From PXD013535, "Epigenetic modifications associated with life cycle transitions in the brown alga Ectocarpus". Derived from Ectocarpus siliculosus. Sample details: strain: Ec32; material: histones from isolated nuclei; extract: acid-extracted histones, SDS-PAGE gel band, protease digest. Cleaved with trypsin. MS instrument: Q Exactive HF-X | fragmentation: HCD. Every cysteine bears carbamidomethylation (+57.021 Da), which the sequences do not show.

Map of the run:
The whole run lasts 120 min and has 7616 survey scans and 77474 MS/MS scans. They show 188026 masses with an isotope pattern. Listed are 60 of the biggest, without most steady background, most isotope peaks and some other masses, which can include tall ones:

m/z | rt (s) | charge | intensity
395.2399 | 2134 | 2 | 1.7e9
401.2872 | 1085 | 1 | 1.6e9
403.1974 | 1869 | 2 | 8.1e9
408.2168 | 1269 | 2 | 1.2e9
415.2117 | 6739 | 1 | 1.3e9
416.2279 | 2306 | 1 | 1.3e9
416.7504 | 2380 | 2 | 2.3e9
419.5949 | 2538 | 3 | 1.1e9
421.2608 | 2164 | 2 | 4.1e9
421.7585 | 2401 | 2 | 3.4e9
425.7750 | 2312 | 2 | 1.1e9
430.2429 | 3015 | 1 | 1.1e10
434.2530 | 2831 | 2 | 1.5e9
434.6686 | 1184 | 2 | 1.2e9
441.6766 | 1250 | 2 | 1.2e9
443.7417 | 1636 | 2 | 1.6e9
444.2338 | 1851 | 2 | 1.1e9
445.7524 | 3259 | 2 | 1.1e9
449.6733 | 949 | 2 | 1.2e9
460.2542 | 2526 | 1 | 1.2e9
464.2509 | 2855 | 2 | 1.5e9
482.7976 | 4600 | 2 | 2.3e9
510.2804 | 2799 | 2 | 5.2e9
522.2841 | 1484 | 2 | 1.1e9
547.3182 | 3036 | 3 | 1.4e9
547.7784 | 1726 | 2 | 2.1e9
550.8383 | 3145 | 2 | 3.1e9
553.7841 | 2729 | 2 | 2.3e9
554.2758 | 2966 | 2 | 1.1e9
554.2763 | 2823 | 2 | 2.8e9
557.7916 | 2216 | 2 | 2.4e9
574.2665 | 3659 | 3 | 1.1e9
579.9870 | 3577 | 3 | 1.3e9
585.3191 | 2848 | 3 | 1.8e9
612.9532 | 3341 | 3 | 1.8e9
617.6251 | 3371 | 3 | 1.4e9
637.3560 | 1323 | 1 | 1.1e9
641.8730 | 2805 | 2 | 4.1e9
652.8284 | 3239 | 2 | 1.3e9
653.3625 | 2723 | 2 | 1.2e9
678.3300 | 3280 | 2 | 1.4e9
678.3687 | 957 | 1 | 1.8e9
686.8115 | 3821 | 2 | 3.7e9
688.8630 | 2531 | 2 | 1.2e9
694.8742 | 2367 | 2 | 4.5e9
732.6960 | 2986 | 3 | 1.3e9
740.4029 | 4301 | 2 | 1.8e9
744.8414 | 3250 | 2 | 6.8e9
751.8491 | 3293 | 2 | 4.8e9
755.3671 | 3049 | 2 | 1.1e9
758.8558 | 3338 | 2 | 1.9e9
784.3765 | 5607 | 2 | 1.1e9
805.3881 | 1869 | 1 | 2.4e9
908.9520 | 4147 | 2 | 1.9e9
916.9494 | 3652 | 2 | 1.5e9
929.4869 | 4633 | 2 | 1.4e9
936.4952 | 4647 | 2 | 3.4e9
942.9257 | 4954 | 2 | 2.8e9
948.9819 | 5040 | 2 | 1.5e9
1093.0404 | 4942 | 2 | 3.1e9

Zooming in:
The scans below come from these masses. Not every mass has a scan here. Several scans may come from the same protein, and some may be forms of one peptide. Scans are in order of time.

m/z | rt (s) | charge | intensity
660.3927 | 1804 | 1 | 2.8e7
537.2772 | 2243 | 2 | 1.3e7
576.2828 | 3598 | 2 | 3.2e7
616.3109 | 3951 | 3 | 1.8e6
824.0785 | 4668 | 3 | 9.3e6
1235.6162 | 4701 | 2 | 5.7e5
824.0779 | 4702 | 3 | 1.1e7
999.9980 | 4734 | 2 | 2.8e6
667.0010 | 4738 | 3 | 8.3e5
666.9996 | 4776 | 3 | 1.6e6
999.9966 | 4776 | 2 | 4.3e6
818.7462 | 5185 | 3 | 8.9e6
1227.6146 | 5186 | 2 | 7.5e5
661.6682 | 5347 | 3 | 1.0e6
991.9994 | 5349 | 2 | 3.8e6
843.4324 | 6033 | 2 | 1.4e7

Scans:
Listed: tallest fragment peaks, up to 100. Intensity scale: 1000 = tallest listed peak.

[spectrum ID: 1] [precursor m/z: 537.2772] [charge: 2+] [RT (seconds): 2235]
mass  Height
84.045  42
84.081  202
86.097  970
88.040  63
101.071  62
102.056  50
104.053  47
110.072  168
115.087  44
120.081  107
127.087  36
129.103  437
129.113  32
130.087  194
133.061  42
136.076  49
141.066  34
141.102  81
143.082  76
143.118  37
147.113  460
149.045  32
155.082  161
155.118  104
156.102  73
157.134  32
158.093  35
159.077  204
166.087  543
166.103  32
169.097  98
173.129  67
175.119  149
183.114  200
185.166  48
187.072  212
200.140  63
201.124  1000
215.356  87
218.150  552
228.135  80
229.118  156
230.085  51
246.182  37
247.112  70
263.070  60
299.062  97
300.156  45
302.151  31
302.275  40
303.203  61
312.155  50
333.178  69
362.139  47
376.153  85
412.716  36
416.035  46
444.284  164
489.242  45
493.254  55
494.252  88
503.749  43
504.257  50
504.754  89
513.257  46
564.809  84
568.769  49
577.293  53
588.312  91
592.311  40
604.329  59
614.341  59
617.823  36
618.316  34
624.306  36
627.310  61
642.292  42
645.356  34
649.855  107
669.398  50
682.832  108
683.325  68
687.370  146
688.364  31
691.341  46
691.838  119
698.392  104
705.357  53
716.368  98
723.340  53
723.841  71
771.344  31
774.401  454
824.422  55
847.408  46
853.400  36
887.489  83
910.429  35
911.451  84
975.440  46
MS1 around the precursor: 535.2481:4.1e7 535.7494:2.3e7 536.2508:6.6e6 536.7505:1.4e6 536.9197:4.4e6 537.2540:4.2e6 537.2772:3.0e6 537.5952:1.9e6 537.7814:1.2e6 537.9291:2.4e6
What it could be:
* DAISNEPSIK (prob. 99%)
Protein: Elongation factor Tu, chloroplastic (tufA, D1J725)
Annotated peaks:
y1+	147.113
y4+	444.284
y6+	687.370
y7+	774.401
y8+	887.489
b2+	187.072
b3+	300.156
y1-H2O+	129.103
y1-NH3+	130.087
a1+	88.040
a2+	159.077
E-H2O immonium	84.045
K-NH3 immonium	84.081
L/I immonium	86.097
E immonium	102.056

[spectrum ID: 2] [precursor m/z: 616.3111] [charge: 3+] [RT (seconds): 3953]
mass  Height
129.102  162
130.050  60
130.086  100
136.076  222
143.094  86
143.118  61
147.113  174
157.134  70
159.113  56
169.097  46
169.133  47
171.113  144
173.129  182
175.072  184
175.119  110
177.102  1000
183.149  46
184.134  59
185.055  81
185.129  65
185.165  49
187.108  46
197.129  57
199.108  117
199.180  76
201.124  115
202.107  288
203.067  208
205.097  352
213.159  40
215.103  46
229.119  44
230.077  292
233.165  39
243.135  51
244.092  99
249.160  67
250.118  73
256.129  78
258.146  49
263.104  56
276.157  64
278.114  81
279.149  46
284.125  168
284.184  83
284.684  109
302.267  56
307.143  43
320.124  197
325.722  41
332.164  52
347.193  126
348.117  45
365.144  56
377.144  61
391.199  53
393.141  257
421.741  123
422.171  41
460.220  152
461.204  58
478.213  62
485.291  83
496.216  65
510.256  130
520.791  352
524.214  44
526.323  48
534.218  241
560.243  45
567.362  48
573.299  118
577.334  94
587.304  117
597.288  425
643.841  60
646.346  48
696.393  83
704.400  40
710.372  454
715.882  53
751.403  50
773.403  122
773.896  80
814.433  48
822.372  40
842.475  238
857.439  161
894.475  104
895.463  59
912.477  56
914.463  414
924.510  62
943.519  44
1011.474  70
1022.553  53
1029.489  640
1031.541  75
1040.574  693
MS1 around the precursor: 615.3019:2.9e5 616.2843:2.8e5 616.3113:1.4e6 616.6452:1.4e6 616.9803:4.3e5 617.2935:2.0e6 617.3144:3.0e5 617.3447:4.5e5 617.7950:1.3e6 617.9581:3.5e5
What it could be:
* DSVDNYIPTPVRDIDK (prob. 99%)
Protein: Elongation factor Tu, chloroplastic (tufA, D1J725)
Annotated peaks:
y1+	147.113
y7+	842.475
y7++	421.741
y8+	943.519
y9+	1040.574
y9++	520.791
y10++	577.334
y12++	715.882
y13++	773.403
b2+	203.067
y1-H2O+	129.102
y1-NH3+	130.086
y15-H2O++	857.439
b2-H2O+	185.055
b3-H2O+	284.125
a2+	175.072
internal NYI	391.199
internal DNY	393.141
Y immonium	136.076

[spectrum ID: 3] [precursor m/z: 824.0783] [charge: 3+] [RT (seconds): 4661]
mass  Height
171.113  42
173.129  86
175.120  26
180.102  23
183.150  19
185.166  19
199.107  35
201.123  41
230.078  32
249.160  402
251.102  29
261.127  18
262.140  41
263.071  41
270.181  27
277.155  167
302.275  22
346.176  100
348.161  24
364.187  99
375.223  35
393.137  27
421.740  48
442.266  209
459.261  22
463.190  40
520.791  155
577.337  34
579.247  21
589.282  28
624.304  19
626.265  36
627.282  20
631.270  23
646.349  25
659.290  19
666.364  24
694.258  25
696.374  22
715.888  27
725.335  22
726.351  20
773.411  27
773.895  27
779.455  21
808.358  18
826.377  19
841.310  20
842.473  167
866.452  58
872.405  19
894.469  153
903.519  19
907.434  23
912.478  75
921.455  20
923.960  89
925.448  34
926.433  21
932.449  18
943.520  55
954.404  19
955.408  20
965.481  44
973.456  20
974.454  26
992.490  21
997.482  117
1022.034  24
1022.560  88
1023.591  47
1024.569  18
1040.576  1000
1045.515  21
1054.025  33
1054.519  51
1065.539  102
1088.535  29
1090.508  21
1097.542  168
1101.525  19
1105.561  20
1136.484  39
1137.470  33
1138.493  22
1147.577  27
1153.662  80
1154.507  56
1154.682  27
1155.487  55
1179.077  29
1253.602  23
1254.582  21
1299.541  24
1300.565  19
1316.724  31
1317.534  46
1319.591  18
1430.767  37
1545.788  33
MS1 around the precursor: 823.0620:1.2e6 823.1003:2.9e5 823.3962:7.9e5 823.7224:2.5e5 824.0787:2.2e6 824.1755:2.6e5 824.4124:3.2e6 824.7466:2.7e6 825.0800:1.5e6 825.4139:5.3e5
Relative to scan 2, the neutral mass is about 623.30 Da heavier. Recurring here: scan 2's y7+, y7++, y8+, y9+, y9++, y10++, y12++ and y13++. Moved by the same mass: scan 2's b2+ to 826.377 (b7+ here).
What it could be:
* IYSLM(ox)DSVDNYIPTPVRDIDK (prob. 99%)
Protein: Elongation factor Tu, chloroplastic (tufA, D1J725)
Annotated peaks:
y2+	262.140
y3+	375.223
y5+	646.349
y7+	842.473
y7++	421.740
y8+	943.520
y9+	1040.576
y9++	520.791
y10+	1153.662
y10++	577.337
y11+	1316.724
y12+	1430.767
y12++	715.888
y13+	1545.788
y13++	773.411
y15++	866.452
y16++	923.960
y17++	997.482
y18++	1054.025
y19++	1097.542
y20++	1179.077
b2+	277.155
b3+	364.187
b5+	624.304
b7+	826.377
b10+	1154.507
y9-H2O+	1022.560
y17-CH4SO++	965.481
y18-NH3++	1045.515
y19-CH4SO++	1065.539
y19-H2O++	1088.535
b3-H2O+	346.176
b4-H2O+	459.261
b7-H2O+	808.358
b8-H2O+	907.434
b10-CH4SO+	1090.508
b10-H2O+	1136.484
b10-NH3+	1137.470
a2+	249.160
internal PT-CO	171.113
internal SL-CO	173.129
internal PT	199.107
internal SL	201.123
internal DN	230.078
internal YS	251.102
internal LM(ox)	261.127
internal M(ox)D	263.071
internal SLM(ox)	348.161
internal SLM(ox)D	463.190
internal PVRDID	696.374
y18++ isotope	1054.519

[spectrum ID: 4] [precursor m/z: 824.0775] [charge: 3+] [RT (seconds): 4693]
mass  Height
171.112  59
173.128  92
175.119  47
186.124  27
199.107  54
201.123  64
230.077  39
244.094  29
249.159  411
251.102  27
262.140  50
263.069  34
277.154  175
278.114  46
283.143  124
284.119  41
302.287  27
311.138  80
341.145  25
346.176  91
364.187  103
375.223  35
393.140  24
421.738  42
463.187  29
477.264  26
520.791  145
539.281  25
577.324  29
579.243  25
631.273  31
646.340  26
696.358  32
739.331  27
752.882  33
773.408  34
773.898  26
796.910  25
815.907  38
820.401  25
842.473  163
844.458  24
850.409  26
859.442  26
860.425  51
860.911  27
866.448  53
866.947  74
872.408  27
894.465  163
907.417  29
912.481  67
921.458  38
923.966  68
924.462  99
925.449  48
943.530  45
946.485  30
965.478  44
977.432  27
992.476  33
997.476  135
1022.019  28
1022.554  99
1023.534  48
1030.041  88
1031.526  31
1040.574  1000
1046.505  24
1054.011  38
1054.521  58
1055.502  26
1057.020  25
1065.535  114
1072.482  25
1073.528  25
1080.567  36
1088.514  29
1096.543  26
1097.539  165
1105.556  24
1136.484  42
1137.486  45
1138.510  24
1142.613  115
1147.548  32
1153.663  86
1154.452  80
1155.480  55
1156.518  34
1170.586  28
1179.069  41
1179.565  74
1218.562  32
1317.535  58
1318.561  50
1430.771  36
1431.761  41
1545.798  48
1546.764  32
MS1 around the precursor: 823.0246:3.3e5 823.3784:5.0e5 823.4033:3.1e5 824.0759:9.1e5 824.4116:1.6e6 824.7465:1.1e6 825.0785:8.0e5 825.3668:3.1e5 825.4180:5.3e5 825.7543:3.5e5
The same precursor as scan 3. Shared peaks include that scan's y13+, y13++, y15++, y16++, y17++, y18++, y19++ and y20++.
What it could be:
* IYSLM(ox)DSVDNYIPTPVRDIDK (prob. 99%)
Protein: Elongation factor Tu, chloroplastic (tufA, D1J725)
Annotated peaks:
y2+	262.140
y3+	375.223
y5+	646.340
y7+	842.473
y7++	421.738
y8+	943.530
y9+	1040.574
y9++	520.791
y10+	1153.663
y10++	577.324
y12+	1430.771
y13+	1545.798
y13++	773.408
y15++	866.448
y16++	923.966
y17++	997.476
y18++	1054.011
y19++	1097.539
y20++	1179.069
b2+	277.154
b3+	364.187
b4+	477.264
b6+	739.331
b8+	925.449
y9-H2O+	1022.554
y9-NH3+	1023.534
y17-CH4SO++	965.478
y18-CH4SO++	1022.019
y19-CH4SO++	1065.535
y19-H2O++	1088.514
b3-H2O+	346.176
b8-H2O+	907.417
b10-H2O+	1136.484
b10-NH3+	1137.486
b19-NH3++	1096.543
a2+	249.159
internal PT-CO	171.112
internal SL-CO	173.128
internal PT	199.107
internal SL	201.123
internal DN	230.077
internal YS	251.102
internal M(ox)D	263.069
internal NY	278.114
internal DNY	393.140
internal SLM(ox)D	463.187
y15++ isotope	866.947
y16++ isotope	924.462
y18++ isotope	1054.521
y20++ isotope	1179.565

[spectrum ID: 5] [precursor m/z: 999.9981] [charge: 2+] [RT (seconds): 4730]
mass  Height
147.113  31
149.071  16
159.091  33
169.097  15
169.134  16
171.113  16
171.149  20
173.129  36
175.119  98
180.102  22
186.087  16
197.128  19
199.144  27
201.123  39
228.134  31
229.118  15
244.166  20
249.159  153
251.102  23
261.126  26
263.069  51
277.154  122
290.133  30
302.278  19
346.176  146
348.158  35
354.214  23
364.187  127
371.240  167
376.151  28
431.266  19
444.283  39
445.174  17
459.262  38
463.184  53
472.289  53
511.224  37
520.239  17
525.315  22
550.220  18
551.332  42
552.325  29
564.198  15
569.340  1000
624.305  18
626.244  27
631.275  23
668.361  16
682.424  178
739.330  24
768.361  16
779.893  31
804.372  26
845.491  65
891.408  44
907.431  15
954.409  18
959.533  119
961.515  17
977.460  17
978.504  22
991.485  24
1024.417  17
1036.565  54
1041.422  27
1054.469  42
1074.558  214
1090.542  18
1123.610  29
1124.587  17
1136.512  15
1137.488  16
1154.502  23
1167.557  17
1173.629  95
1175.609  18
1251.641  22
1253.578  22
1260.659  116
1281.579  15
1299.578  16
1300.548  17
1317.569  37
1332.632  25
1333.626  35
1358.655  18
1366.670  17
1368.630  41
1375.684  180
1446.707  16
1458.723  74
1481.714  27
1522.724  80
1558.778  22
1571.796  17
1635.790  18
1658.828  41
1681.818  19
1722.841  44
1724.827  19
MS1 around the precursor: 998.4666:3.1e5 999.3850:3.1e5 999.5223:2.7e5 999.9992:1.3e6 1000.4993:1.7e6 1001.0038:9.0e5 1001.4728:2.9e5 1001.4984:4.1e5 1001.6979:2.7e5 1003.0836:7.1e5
Against scan 4, this peptide measures about 471.23 Da lighter. Shared peaks include that scan's b2+, b3+ and b6+. Moved by the same mass: scan 4's y7+ to 371.240 (y3+ here), y8+ to 472.289 (y4+ here), y9+ to 569.340 (y5+ here), y10+ to 682.424 (y6+ here), y12+ to 959.533 (y8+ here).
What it could be:
* IYSLM(ox)DSVDNYIPTPVR (prob. 99%)
Protein: Elongation factor Tu, chloroplastic (tufA, D1J725)
Annotated peaks:
y1+	175.119
y3+	371.240
y4+	472.289
y5+	569.340
y6+	682.424
y7+	845.491
y8+	959.533
y9+	1074.558
y10+	1173.629
y11+	1260.659
y12+	1375.684
y13+	1522.724
y14+	1635.790
y15+	1722.841
b2+	277.154
b3+	364.187
b5+	624.305
b6+	739.330
b10+	1154.502
b11+	1317.569
y3-NH3+	354.214
y5-H2O+	551.332
y12-NH3+	1358.655
y13-CH4SO+	1458.723
y15-CH4SO+	1658.828
b3-H2O+	346.176
b4-H2O+	459.262
b8-H2O+	907.431
b10-NH3+	1137.488
b11-NH3+	1300.548
a2+	249.159
precursor-NH3++	991.485
internal PV-CO	169.134
internal SL-CO	173.129
internal PV	197.128
internal SL	201.123
internal YS	251.102
internal LM(ox)	261.126
internal M(ox)D	263.069
internal SLM(ox)	348.158
internal LM(ox)D	376.151
internal SLM(ox)D	463.184
internal YSLM(ox)	511.224

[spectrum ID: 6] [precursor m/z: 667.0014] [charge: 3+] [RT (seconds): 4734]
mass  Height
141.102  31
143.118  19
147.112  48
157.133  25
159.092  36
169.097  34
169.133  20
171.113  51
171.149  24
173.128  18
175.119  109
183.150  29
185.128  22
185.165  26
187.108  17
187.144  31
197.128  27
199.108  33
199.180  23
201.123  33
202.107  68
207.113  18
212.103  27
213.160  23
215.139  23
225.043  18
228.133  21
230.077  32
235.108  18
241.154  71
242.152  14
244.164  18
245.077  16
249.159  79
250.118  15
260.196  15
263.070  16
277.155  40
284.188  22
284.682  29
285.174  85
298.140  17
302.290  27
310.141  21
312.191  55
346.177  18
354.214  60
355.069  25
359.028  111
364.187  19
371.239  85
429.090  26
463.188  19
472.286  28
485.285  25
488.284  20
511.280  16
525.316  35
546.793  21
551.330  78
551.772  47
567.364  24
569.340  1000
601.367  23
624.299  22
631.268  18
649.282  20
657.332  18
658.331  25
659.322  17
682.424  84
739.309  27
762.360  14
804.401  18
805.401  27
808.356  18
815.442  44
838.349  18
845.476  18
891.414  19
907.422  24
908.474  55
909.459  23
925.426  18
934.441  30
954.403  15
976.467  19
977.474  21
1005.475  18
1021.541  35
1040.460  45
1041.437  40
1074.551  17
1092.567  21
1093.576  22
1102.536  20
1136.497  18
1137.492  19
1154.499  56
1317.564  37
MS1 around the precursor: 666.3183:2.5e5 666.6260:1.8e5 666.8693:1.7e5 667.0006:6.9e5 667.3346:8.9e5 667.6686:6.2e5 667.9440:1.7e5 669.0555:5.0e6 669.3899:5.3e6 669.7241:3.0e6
The same neutral mass as scan 5, in a different charge state and at about the same time. The peaks in common include that scan's b10+, b11+, y1+, y3+, y4+, y5+, y6+ and y9+.
What it could be:
* IYSLM(ox)DSVDNYIPTPVR (prob. 99%)
Protein: Elongation factor Tu, chloroplastic (tufA, D1J725)
Annotated peaks:
y1+	175.119
y3+	371.239
y4+	472.286
y5+	569.340
y5++	285.174
y6+	682.424
y9+	1074.551
b2+	277.155
b3+	364.187
b5+	624.299
b8+	925.426
b9+	1040.460
b10+	1154.499
b11+	1317.564
y3-NH3+	354.214
y4-NH3++	228.133
y5-H2O+	551.330
y16-H2O++	934.441
b3-H2O+	346.177
b7-H2O+	808.356
b8-H2O+	907.422
b9-CH4SO+	976.467
b10-H2O+	1136.497
a2+	249.159
internal SV-H2O	169.097
internal PV-CO	169.133
internal PT-CO	171.113
internal SL-CO	173.128
internal SV	187.108
internal PV	197.128
internal PT	199.108
internal SL	201.123
internal DN	230.077
internal M(ox)D	263.070
internal IPT	312.191
internal SLM(ox)D	463.188
b9-CH4SO+ isotope	977.474
b10-H2O+ isotope	1137.492

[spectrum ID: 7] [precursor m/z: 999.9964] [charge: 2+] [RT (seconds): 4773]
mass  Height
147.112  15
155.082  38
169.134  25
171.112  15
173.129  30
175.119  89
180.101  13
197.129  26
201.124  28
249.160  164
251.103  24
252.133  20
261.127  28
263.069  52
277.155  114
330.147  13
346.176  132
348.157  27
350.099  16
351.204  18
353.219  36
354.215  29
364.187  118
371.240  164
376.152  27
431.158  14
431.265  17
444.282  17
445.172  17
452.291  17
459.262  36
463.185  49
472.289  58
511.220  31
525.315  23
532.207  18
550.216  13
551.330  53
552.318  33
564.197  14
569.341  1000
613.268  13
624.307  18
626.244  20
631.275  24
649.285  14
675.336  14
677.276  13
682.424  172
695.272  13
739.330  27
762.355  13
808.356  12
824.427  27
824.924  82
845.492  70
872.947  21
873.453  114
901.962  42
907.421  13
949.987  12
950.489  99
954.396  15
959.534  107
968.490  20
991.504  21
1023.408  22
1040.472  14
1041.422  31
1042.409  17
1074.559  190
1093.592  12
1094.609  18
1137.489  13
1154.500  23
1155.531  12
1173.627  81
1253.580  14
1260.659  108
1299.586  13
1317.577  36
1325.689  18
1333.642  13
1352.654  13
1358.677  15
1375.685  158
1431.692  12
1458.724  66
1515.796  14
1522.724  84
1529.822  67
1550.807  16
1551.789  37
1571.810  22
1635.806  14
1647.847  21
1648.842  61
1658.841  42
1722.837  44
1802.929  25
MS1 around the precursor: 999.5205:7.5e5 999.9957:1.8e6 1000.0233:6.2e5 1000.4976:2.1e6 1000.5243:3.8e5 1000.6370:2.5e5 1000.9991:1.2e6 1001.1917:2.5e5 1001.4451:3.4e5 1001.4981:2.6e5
Same precursor as scan 5. The peaks in common include scan 5's y8+, y9+, y10+, y11+, y12+, y13+, y14+ and y15+.
What it could be:
* IYSLM(ox)DSVDNYIPTPVR (prob. 99%)
Protein: Elongation factor Tu, chloroplastic (tufA, D1J725)
Annotated peaks:
y1+	175.119
y3+	371.240
y4+	472.289
y5+	569.341
y6+	682.424
y7+	845.492
y8+	959.534
y9+	1074.559
y10+	1173.627
y11+	1260.659
y12+	1375.685
y13+	1522.724
y14+	1635.806
y15+	1722.837
b2+	277.155
b3+	364.187
b5+	624.307
b6+	739.330
b10+	1154.500
b11+	1317.577
y3-NH3+	354.215
y5-H2O+	551.330
y5-NH3+	552.318
y13-CH4SO+	1458.724
y14-CH4SO+	1571.810
y15-CH4SO+	1658.841
b3-H2O+	346.176
b4-H2O+	459.262
b6-CH4SO+	675.336
b7-H2O+	808.356
b8-H2O+	907.421
a2+	249.160
internal PV-CO	169.134
internal SL-CO	173.129
internal PV	197.129
internal SL	201.124
internal YS	251.103
internal LM(ox)	261.127
internal M(ox)D	263.069
internal SLM(ox)-H2O	330.147
internal SLM(ox)	348.157
internal M(ox)DS	350.099
internal LM(ox)D	376.152
internal SLM(ox)D	463.185
internal YSLM(ox)	511.220

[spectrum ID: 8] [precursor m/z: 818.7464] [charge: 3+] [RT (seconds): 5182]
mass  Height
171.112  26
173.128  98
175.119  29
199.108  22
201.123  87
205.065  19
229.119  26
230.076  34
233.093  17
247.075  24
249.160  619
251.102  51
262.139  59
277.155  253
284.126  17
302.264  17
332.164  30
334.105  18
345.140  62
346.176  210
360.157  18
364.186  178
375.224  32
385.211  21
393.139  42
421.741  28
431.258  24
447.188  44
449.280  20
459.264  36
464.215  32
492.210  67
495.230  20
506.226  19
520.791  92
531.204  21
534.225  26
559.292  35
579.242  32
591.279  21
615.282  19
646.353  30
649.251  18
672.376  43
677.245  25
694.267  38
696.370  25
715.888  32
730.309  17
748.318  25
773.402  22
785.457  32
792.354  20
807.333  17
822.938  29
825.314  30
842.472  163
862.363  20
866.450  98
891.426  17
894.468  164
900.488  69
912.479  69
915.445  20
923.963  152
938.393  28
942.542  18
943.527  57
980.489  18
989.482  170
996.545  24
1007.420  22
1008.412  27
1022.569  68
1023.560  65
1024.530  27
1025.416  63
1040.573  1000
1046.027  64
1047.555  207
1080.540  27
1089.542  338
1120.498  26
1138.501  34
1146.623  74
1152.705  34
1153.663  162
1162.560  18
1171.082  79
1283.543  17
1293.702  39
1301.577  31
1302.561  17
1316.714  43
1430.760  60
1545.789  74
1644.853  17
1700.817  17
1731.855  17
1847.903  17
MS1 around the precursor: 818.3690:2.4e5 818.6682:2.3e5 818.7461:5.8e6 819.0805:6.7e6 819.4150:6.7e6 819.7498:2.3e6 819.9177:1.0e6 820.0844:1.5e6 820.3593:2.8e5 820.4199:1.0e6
Against scan 4, this peptide measures about 15.99 Da lighter. Recurring here: that scan's y9+, y9++, y10+, y12+, y13+, y13++, y15++ and y16++. Shifted by that mass, divided by the ion's charge: scan 4's y17++ to 989.482, y18++ to 1046.027, y19++ to 1089.542, y20++ to 1171.082.
What it could be:
* IYSLMDSVDNYIPTPVRDIDK (prob. 99%)
Protein: Elongation factor Tu, chloroplastic (tufA, D1J725)
Annotated peaks:
y2+	262.139
y3+	375.224
y5+	646.353
y7+	842.472
y7++	421.741
y8+	943.527
y9+	1040.573
y9++	520.791
y10+	1153.663
y11+	1316.714
y12+	1430.760
y12++	715.888
y13+	1545.789
y13++	773.402
y14+	1644.853
y14++	822.938
y15++	866.450
y16++	923.963
y17++	989.482
y18++	1046.027
y19++	1089.542
y20++	1171.082
b2+	277.155
b3+	364.186
b10+	1138.501
b11+	1301.577
y9-H2O+	1022.569
y9-NH3+	1023.560
y16-NH3++	915.445
y17-H2O++	980.489
y19-H2O++	1080.540
y20-NH3++	1162.560
b3-H2O+	346.176
b4-H2O+	459.264
b7-H2O+	792.354
b8-H2O+	891.426
b10-H2O+	1120.498
a2+	249.160
internal PT-CO	171.112
internal SL-CO	173.128
internal PT	199.108
internal SL	201.123
internal DI	229.119
internal DN	230.076
internal YS-H2O	233.093
internal MD	247.075
internal YS	251.102
internal SLM	332.164
internal MDS	334.105
internal LMD	360.157
internal DNY	393.139
internal SLMD	447.188
internal YSLM	495.230
internal DNYI	506.226
internal PVRDID	696.370
Likely also present: TDQFVFDILQAQGR, charge 2, m/z 819.42; its peaks: y1+ 175.119, b3+ 345.140, b4+ 492.210, y5+ 559.292, b5+ 591.279, y6+ 672.376, y8+ 900.488, y9+ 1047.555, y10+ 1146.623, y11+ 1293.702

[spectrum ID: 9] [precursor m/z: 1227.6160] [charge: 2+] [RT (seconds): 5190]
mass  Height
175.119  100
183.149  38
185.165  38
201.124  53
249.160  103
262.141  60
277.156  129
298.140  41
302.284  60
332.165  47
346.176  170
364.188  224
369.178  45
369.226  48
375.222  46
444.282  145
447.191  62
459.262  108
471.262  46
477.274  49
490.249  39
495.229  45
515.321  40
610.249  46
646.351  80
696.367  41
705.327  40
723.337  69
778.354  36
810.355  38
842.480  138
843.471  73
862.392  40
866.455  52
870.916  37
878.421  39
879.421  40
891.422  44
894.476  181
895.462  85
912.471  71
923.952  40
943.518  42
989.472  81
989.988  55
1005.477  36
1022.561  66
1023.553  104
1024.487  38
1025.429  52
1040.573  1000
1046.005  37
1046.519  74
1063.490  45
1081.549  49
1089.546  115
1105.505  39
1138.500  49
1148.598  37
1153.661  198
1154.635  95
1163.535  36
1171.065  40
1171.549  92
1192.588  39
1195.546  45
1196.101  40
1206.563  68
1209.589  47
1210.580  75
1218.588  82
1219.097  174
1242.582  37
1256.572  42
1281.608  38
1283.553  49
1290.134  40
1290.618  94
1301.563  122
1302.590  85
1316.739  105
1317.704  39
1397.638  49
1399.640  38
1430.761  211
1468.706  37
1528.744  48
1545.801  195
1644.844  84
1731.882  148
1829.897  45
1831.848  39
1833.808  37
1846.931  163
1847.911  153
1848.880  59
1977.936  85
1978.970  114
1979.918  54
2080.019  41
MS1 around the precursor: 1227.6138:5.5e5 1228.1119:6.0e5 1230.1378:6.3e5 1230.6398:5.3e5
The same neutral mass as scan 8, in a different charge state and at about the same time. Shared peaks include scan 8's y13+, y14+, y15++, y16++, y17++, y18++, y19++ and y20++.
What it could be:
* IYSLMDSVDNYIPTPVRDIDK (prob. 99%)
Protein: Elongation factor Tu, chloroplastic (tufA, D1J725)
Annotated peaks:
y2+	262.141
y3+	375.222
y4+	490.249
y5+	646.351
y7+	842.480
y8+	943.518
y9+	1040.573
y10+	1153.661
y11+	1316.739
y12+	1430.761
y13+	1545.801
y14+	1644.844
y15+	1731.882
y15++	866.455
y16+	1846.931
y16++	923.952
y17+	1977.936
y17++	989.472
y18++	1046.005
y19++	1089.546
y20++	1171.065
b2+	277.156
b3+	364.188
b4+	477.274
b6+	723.337
b7+	810.355
b10+	1138.500
b11+	1301.563
b18+	2080.019
y9-H2O+	1022.561
y9-NH3+	1023.553
y13-NH3+	1528.744
y16-NH3+	1829.897
b3-H2O+	346.176
b4-H2O+	459.262
b6-H2O+	705.327
b8-H2O+	891.422
b11-H2O+	1283.553
b12-NH3+	1397.638
a2+	249.160
precursor-H2O++	1218.588
precursor-NH3++	1219.097
internal SL	201.124
internal SLM	332.165
internal SLMD	447.191
internal YSLM	495.229
internal PVRDID	696.367

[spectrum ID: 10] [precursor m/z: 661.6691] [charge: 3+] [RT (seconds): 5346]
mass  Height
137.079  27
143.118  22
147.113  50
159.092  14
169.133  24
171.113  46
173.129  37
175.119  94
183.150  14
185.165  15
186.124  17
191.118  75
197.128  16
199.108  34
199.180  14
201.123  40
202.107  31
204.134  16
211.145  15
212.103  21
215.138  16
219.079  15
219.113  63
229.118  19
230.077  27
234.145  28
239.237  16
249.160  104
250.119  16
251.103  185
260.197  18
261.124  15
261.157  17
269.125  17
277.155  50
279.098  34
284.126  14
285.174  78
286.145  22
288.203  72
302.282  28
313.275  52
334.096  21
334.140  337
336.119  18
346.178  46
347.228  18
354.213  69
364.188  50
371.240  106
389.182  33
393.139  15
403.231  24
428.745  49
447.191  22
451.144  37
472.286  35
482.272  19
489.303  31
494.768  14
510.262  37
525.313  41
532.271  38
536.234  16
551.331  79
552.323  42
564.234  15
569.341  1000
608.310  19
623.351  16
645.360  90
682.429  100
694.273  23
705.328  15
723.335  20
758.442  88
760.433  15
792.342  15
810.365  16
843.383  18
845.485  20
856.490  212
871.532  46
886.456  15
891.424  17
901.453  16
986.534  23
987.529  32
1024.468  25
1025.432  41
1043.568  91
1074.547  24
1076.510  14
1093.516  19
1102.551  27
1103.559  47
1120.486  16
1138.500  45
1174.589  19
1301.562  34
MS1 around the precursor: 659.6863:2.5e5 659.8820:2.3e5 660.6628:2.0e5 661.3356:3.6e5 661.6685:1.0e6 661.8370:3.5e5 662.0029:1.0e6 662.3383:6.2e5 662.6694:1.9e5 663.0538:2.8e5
Relative to scan 7, this peptide measures about 15.99 Da lighter. Shared peaks include that scan's b3+, y1+, y3+, y4+, y5+, y6+, y7+ and y9+. Moved by the same mass: that scan's b5+ to 608.310, b6+ to 723.335, b10+ to 1138.500, b11+ to 1301.562.
What it could be:
* IYSLMDSVDNYIPTPVR (prob. 99%)
Protein: Elongation factor Tu, chloroplastic (tufA, D1J725)
Annotated peaks:
y1+	175.119
y3+	371.240
y3++	186.124
y4+	472.286
y5+	569.341
y5++	285.174
y6+	682.429
y7+	845.485
y9+	1074.547
b2+	277.155
b3+	364.188
b5+	608.310
b6+	723.335
b7+	810.365
b9+	1024.468
b10+	1138.500
b11+	1301.562
y3-NH3+	354.213
y5-H2O+	551.331
y5-NH3+	552.323
b3-H2O+	346.178
b6-H2O+	705.328
b8-H2O+	891.424
b10-H2O+	1120.486
a2+	249.160
internal PV-CO	169.133
internal PT-CO	171.113
internal SL-CO	173.129
internal IP-CO	183.150
internal PV	197.128
internal PT	199.108
internal SL	201.123
internal IP	211.145
internal DN	230.077
internal YS	251.103
internal DNY	393.139
internal SLMD	447.191

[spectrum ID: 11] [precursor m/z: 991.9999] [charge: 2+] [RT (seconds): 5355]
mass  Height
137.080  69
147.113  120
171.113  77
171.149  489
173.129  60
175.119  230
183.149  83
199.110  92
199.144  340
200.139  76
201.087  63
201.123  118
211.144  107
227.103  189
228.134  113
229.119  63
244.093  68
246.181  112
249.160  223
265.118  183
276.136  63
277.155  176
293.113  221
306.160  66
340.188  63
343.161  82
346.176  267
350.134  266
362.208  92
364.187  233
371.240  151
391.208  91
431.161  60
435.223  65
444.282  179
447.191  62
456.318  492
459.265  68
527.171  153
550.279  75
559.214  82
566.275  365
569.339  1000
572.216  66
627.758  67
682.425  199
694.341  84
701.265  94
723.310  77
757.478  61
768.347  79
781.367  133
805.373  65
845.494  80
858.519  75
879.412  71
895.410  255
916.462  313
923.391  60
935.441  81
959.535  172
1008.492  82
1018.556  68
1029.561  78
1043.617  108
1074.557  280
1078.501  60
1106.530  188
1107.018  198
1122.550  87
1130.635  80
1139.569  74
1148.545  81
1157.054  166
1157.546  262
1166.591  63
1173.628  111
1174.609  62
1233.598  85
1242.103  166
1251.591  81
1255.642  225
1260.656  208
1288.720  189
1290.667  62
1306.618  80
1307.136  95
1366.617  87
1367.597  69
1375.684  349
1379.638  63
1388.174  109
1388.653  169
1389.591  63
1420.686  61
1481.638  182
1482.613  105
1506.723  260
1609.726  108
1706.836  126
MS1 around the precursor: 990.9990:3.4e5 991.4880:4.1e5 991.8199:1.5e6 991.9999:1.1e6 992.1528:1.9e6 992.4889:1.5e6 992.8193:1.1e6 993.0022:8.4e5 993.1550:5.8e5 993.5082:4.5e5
The same neutral mass as scan 10, in a different charge state and at about the same time. Shared peaks include scan 10's b2+, b3+, y1+, y3+, y5+, y6+, y7+ and y9+.
What it could be:
* IYSLMDSVDNYIPTPVR (prob. 99%)
Protein: Elongation factor Tu, chloroplastic (tufA, D1J725)
Annotated peaks:
y1+	175.119
y3+	371.240
y5+	569.339
y6+	682.425
y7+	845.494
y8+	959.535
y9+	1074.557
y10+	1173.628
y11+	1260.656
y12+	1375.684
y13+	1506.723
y15+	1706.836
b2+	277.155
b3+	364.187
b3-H2O+	346.176
b4-H2O+	459.265
a2+	249.160
internal SLMD	447.191
Likely also present: QDFQGFAETTM(ox)AEVLGTSGQTSTLPLVK, charge 3, m/z 991.49; its peaks: y1+ 147.113, b2+ 244.093, y2+ 246.181, y4+ 456.318, b6+ 723.310, y7+ 757.478, b8+ 923.391, y11+ 1130.635

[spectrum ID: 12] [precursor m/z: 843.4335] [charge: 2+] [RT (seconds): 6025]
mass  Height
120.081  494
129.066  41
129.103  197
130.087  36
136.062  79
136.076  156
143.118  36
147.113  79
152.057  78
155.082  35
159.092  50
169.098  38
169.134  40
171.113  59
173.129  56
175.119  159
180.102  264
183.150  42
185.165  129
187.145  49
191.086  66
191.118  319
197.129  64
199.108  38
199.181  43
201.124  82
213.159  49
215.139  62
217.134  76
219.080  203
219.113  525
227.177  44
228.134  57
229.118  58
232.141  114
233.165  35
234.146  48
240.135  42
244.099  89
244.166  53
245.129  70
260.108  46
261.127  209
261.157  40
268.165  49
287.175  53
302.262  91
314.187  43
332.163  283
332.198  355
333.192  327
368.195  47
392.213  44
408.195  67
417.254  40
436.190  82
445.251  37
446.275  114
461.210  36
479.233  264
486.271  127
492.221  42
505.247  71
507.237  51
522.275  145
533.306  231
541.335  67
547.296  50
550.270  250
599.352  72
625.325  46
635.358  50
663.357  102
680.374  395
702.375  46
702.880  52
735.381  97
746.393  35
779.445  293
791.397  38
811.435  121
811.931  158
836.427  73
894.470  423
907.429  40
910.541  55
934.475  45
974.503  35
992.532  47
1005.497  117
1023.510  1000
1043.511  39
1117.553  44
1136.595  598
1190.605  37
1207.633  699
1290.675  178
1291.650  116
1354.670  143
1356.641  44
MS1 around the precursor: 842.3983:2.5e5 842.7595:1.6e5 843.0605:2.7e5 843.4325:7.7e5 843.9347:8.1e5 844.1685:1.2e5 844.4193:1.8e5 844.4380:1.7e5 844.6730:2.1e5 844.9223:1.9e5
What it could be:
* AFLM(ox)AIEDVFSITGR (prob. 99%)
Protein: Elongation factor Tu, chloroplastic (tufA, D1J725)
Annotated peaks:
y1+	175.119
y2+	232.141
y3+	333.192
y4+	446.275
y5+	533.306
y6+	680.374
y7+	779.445
y8+	894.470
y9+	1023.510
y10+	1136.595
y11+	1207.633
y12+	1354.670
b2+	219.113
b3+	332.198
b4+	479.233
b5+	550.270
b6+	663.357
b8+	907.429
y9-H2O+	1005.497
y11-NH3+	1190.605
y12-CH4SO+	1290.675
b3-H2O+	314.187
b5-CH4SO+	486.271
b6-CH4SO+	599.352
a2+	191.118
a5+	522.275
a6+	635.358
precursor-CH4SO++	811.435
internal SI-CO	173.129
internal IT-CO	187.145
internal M(ox)A-CO	191.086
internal IT-H2O	197.129
internal SI	201.124
internal IT	215.139
internal M(ox)A	219.080
internal LM(ox)	261.127
internal LM(ox)A	332.163
internal FLM(ox)	408.195
internal LM(ox)AI	445.251
internal M(ox)AIE	461.210
F immonium	120.081
precursor-CH4SO++ isotope	811.931

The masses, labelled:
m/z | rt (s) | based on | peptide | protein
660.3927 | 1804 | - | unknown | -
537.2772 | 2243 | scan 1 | DAISNEPSIK | tufA
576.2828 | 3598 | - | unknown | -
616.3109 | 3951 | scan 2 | DSVDNYIPTPVRDIDK | tufA
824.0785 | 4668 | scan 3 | IYSLM(ox)DSVDNYIPTPVRDIDK | tufA
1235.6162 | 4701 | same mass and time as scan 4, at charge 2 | IYSLM(ox)DSVDNYIPTPVRDIDK | tufA
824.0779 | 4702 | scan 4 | IYSLM(ox)DSVDNYIPTPVRDIDK | tufA
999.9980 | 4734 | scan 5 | IYSLM(ox)DSVDNYIPTPVR | tufA
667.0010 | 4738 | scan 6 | IYSLM(ox)DSVDNYIPTPVR | tufA
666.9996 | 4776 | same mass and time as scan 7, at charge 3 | IYSLM(ox)DSVDNYIPTPVR | tufA
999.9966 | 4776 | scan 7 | IYSLM(ox)DSVDNYIPTPVR | tufA
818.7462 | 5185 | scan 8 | IYSLMDSVDNYIPTPVRDIDK | tufA
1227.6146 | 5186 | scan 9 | IYSLMDSVDNYIPTPVRDIDK | tufA
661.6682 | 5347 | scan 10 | IYSLMDSVDNYIPTPVR | tufA
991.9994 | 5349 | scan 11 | IYSLMDSVDNYIPTPVR | tufA
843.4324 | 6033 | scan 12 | AFLM(ox)AIEDVFSITGR | tufA

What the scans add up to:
- Scans 1, 2, 3, 4, 5, 6, 7, 8, 9, 10, 11 and 12: 5 peptides of Elongation factor Tu, chloroplastic (tufA, D1J725). These scans cover residues 180-189 and 199-234 of its 409 residues.